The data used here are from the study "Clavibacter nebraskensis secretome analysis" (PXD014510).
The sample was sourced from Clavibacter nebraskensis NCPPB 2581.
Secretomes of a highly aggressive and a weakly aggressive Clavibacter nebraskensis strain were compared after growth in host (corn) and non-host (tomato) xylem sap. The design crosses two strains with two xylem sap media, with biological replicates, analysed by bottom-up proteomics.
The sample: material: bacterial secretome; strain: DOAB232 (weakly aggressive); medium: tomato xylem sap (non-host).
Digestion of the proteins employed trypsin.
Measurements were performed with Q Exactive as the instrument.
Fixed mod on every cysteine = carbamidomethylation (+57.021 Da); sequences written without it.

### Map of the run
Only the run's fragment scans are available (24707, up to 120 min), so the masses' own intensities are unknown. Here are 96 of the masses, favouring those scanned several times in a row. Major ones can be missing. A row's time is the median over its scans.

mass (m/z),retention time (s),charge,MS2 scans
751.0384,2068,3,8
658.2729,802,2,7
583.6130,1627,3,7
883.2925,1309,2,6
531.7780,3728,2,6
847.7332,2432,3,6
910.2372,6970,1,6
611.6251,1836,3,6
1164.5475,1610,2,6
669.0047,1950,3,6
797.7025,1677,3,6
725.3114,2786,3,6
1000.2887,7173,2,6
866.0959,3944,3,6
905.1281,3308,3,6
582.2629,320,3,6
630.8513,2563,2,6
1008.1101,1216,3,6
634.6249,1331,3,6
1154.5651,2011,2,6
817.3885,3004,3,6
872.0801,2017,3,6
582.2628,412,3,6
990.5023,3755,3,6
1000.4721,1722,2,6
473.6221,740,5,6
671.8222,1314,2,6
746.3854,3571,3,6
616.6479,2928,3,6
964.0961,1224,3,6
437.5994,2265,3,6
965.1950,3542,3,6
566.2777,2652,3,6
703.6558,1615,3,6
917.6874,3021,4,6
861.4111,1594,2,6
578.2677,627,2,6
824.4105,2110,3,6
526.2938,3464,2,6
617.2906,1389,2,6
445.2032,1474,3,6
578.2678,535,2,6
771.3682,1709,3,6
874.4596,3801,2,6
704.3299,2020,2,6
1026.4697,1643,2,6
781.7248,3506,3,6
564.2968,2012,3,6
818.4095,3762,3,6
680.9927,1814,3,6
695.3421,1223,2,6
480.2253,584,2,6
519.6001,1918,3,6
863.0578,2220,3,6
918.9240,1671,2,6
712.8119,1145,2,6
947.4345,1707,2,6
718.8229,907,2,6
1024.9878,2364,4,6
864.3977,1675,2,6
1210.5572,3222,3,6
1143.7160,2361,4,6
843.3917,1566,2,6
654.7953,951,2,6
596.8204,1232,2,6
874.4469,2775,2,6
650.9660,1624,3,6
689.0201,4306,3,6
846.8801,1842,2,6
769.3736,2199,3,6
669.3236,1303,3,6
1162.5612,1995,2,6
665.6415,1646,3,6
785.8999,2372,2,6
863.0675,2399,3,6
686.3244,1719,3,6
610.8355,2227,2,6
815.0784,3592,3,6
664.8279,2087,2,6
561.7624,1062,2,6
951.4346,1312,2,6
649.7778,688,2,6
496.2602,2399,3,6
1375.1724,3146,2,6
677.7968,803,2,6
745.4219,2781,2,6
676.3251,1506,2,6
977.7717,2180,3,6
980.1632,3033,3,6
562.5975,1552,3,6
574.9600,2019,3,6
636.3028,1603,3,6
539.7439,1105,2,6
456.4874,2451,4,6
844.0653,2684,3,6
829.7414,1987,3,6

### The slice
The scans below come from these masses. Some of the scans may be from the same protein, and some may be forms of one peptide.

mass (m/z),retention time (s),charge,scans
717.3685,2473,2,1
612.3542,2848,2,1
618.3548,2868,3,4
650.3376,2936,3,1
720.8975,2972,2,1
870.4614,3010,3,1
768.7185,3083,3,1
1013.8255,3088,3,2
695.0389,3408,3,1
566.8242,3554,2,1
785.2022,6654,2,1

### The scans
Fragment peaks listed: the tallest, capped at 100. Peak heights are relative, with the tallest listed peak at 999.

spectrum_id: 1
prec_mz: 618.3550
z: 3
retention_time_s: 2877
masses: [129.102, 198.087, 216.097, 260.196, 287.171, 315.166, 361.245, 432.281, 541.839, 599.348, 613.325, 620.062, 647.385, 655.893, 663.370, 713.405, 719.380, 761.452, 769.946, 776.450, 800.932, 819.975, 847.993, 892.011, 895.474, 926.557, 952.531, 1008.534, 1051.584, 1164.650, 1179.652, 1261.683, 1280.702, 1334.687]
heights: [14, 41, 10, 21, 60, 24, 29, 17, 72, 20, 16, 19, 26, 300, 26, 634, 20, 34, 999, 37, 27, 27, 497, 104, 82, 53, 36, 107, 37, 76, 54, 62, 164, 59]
Best candidate: ASGVIDLDRPIANVATLK
Reliability: 0.99
Source protein: Glucose-6-phosphate dehydrogenase assembly protein (opcA, A0AAI8ZIK8)
Peak annotations: 260.196 is y2; 361.245 is y3; 432.281 is y4; 926.557 is y9; 541.839 is y10^2; 599.348 is y11^2; 655.893 is y12^2; 713.405 is y13^2; 769.946 is y14^2; 847.993 is y16^2; 216.097 is b3; 315.166 is b4; 129.102 is y1-H2O; 647.385 is y12-NH3^2; 198.087 is b3-H2O; 287.171 is a4

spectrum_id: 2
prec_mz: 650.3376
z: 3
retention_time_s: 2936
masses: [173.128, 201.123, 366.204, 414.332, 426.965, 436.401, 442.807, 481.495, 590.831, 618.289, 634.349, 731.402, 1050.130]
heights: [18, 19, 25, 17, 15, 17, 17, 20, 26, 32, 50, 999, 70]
Best candidate: SLATNMDASLTIPTATSVR
Reliability: 0.60
Source protein: 2-oxoglutarate dehydrogenase, E1 component (sucA, A0AAI9EK49), if the peptide is right
Peak annotations: 634.349 is y6; 731.402 is y7; 366.204 is y7^2; 201.123 is b2; 618.289 is b6; 173.128 is a2

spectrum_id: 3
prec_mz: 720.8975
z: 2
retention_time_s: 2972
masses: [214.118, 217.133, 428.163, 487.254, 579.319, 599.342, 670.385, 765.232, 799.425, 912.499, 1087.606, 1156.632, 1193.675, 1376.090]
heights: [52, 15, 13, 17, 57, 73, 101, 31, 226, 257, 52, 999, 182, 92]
Best candidate: AAAAPFLEAPDVIR
Reliability: 0.90
Source protein: phosphoserine transaminase (serC, A0AAI9EK07)
Peak annotations: 599.342 is y5; 670.385 is y6; 799.425 is y7; 912.499 is y8; 1156.632 is y10; 214.118 is b3; 487.254 is PFLE internal

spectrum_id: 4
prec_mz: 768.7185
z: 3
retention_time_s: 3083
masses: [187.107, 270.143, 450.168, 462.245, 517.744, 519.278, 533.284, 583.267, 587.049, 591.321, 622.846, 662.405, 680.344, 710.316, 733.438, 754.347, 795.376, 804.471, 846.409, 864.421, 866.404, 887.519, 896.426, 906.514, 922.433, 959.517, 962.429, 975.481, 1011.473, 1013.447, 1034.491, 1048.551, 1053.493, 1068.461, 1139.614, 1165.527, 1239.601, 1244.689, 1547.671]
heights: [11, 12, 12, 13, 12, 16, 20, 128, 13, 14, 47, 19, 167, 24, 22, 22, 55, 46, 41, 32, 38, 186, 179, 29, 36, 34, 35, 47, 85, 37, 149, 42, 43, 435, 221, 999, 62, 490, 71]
Best candidate: VALQHLAATYAPGDTDFAWTR
Reliability: 0.99
Source protein: Glucose-6-phosphate dehydrogenase assembly protein (opcA, A0AAI8ZIK8)
Peak annotations: 462.245 is y3; 533.284 is y4; 680.344 is y5; 795.376 is y6; 896.426 is y7; 1068.461 is y9; 1165.527 is y10; 583.267 is y10^2; 662.405 is b6; 733.438 is b7; 804.471 is b8; 1139.614 is b11; 887.519 is b9-H2O

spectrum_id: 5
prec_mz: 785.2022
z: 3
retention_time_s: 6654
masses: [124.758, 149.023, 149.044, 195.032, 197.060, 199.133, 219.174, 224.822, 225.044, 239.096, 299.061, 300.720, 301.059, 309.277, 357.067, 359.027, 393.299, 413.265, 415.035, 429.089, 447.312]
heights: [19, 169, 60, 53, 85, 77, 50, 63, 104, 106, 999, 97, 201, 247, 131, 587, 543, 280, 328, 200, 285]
Best candidate: unidentified

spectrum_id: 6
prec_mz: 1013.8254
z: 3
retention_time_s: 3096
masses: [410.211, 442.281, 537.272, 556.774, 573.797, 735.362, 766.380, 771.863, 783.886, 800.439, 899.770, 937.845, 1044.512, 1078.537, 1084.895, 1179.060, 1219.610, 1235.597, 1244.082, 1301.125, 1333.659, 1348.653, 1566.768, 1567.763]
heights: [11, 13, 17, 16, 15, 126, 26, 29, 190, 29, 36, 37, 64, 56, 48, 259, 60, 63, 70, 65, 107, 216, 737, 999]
Best candidate: ASANPIEGVDVYAWPHNETSTGVMAPVAR
Reliability: 0.60
Source protein: phosphoserine transaminase (serC, A0AAI9EK07), if the peptide is right
Peak annotations: 442.281 is y4; 800.439 is y8; 735.362 is y14^2; 1566.768 is y15; 783.886 is y15^2; 1179.060 is y22^2; 1348.653 is y25^2; 537.272 is b6-NH3; 1567.763 is y15+i

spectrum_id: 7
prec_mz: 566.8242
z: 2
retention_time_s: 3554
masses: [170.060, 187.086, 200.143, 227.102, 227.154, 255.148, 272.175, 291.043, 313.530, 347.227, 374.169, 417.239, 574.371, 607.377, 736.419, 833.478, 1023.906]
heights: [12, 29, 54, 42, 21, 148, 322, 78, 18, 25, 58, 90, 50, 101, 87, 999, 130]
Best candidate: WIPEFLSLK
Reliability: 0.99
Source protein: phosphoserine transaminase (serC, A0AAI9EK07)
Peak annotations: 347.227 is y3; 607.377 is y5; 736.419 is y6; 833.478 is y7; 417.239 is y7^2; 272.175 is a2; 227.102 is PE internal; 374.169 is PEF internal

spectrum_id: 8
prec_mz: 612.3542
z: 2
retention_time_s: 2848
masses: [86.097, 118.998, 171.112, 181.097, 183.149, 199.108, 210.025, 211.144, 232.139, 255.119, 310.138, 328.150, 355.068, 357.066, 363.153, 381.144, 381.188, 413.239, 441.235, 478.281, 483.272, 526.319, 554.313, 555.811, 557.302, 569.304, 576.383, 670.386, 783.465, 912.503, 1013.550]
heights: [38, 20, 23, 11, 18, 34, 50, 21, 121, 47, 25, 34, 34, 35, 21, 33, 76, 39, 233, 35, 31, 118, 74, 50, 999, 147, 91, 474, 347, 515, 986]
Best candidate: IPTELLPLDGR
Reliability: 0.99
Source protein: phosphoserine transaminase (serC, A0AAI9EK07)
Peak annotations: 232.139 is y2; 557.302 is y5; 670.386 is y6; 783.465 is y7; 912.503 is y8; 1013.550 is y9; 555.811 is y10^2; 211.144 is b2; 441.235 is b4; 554.313 is b5; 183.149 is a2; 413.239 is a4; 526.319 is a5; 171.112 is PT-CO internal; 181.097 is PT-H2O internal; 199.108 is PT internal; 310.138 is PTE-H2O internal; 328.150 is PTE internal; 86.097 is immonium L/I

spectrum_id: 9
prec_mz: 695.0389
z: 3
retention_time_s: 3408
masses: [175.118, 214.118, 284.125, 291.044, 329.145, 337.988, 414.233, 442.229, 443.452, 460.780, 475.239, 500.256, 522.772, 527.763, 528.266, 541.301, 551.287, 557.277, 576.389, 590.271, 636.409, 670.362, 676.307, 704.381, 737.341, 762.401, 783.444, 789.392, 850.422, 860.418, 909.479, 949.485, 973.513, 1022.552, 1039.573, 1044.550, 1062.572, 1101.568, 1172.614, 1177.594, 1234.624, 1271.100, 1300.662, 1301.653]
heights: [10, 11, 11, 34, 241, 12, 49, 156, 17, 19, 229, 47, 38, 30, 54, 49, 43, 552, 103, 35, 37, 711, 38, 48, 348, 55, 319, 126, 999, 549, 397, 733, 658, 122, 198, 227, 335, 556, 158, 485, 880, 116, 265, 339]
Best candidate: [Gln->pyro-Glu]-QAQLDHLALAGAQILGTSHR
Reliability: 0.99
Source protein: phosphoserine transaminase (serC, A0AAI9EK07)
Peak annotations: 175.118 is y1; 500.256 is y4; 557.277 is y5; 670.362 is y6; 783.444 is y7; 1039.573 is y10; 676.307 is b6; 789.392 is b7; 860.418 is b8; 973.513 is b9; 1044.550 is b10; 522.772 is b10^2; 1101.568 is b11; 551.287 is b11^2; 1172.614 is b12; 1300.662 is b13; 1022.552 is y10-NH3

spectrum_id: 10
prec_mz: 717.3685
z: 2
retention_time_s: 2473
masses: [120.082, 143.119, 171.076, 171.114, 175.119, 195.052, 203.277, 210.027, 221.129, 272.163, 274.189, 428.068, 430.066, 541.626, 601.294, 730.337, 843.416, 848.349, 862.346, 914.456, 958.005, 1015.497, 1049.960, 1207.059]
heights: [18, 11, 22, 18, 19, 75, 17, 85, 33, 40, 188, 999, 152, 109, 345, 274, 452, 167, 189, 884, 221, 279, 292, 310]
Best candidate: VATFTAIEPDDVR
Reliability: 0.99
Source protein: phosphoserine transaminase (serC, A0AAI9EK07)
Peak annotations: 175.119 is y1; 274.189 is y2; 601.294 is y5; 730.337 is y6; 843.416 is y7; 914.456 is y8; 1015.497 is y9; 171.114 is b2; 272.163 is b3; 143.119 is a2; 120.082 is immonium F

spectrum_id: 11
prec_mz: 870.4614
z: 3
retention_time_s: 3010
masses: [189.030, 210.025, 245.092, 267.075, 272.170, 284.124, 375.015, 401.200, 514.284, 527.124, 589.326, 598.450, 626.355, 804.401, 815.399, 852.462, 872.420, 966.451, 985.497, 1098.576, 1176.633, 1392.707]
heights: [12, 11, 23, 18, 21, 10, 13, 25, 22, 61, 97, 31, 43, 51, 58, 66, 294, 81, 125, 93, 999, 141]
Best candidate: LAAGDFAGTTISLTNPGGIGTVHSVPR
Reliability: 0.60
Source protein: 2-oxoglutarate dehydrogenase, E1 component (sucA, A0AAI9EK49), if the peptide is right
Peak annotations: 272.170 is y2; 852.462 is y8; 1176.633 is y12; 804.401 is b9

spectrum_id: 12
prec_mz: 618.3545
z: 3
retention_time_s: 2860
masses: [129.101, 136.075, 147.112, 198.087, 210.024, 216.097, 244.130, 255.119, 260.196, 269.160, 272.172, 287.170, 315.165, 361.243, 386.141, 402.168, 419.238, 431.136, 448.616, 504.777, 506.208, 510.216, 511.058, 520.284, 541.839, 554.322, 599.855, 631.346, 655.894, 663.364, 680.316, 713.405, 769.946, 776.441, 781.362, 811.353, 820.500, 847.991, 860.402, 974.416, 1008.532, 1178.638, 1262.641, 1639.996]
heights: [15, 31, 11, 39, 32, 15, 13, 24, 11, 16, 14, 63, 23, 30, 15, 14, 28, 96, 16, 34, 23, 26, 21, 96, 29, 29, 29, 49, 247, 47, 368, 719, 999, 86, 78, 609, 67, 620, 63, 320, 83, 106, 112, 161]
Same precursor as scan 1 and at about the same time. The peaks in common include scan 1's b4, y2, y3, y10^2, y12^2, y13^2, y14^2 and y16^2.
Best candidate: ASGVIDLDRPIANVATLK
Reliability: 0.99
Source protein: Glucose-6-phosphate dehydrogenase assembly protein (opcA, A0AAI8ZIK8)
Peak annotations: 147.112 is y1; 260.196 is y2; 361.243 is y3; 541.839 is y10^2; 655.894 is y12^2; 713.405 is y13^2; 769.946 is y14^2; 847.991 is y16^2; 216.097 is b3; 315.165 is b4; 129.101 is y1-H2O; 198.087 is b3-H2O; 287.170 is a4; 244.130 is SGV internal

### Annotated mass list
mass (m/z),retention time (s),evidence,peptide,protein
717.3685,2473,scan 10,VATFTAIEPDDVR,serC
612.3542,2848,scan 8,IPTELLPLDGR,serC
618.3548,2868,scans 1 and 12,ASGVIDLDRPIANVATLK,opcA
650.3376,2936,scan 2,SLATNMDASLTIPTATSVR (uncertain),"sucA, if the peptide is right"
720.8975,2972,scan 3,AAAAPFLEAPDVIR,serC
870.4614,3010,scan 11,LAAGDFAGTTISLTNPGGIGTVHSVPR (uncertain),"sucA, if the peptide is right"
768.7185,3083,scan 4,VALQHLAATYAPGDTDFAWTR,opcA
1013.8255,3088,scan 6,ASANPIEGVDVYAWPHNETSTGVMAPVAR (uncertain),"serC, if the peptide is right"
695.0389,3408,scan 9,[Gln->pyro-Glu]-QAQLDHLALAGAQILGTSHR,serC
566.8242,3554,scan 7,WIPEFLSLK,serC
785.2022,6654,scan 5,unknown,-

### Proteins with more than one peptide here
- Scans 1, 4 and 12: 2 peptides of Glucose-6-phosphate dehydrogenase assembly protein (opcA, A0AAI8ZIK8). These scans cover residues 160-180 and 251-268 of its 332 residues.
- Scans 3, 7, 8, 9 and 10: 5 peptides of phosphoserine transaminase (serC, A0AAI9EK07). These scans cover residues 6-16, 26-45, 110-123, 224-232 and 345-357 of its 372 residues. Scan 6 may belong here too.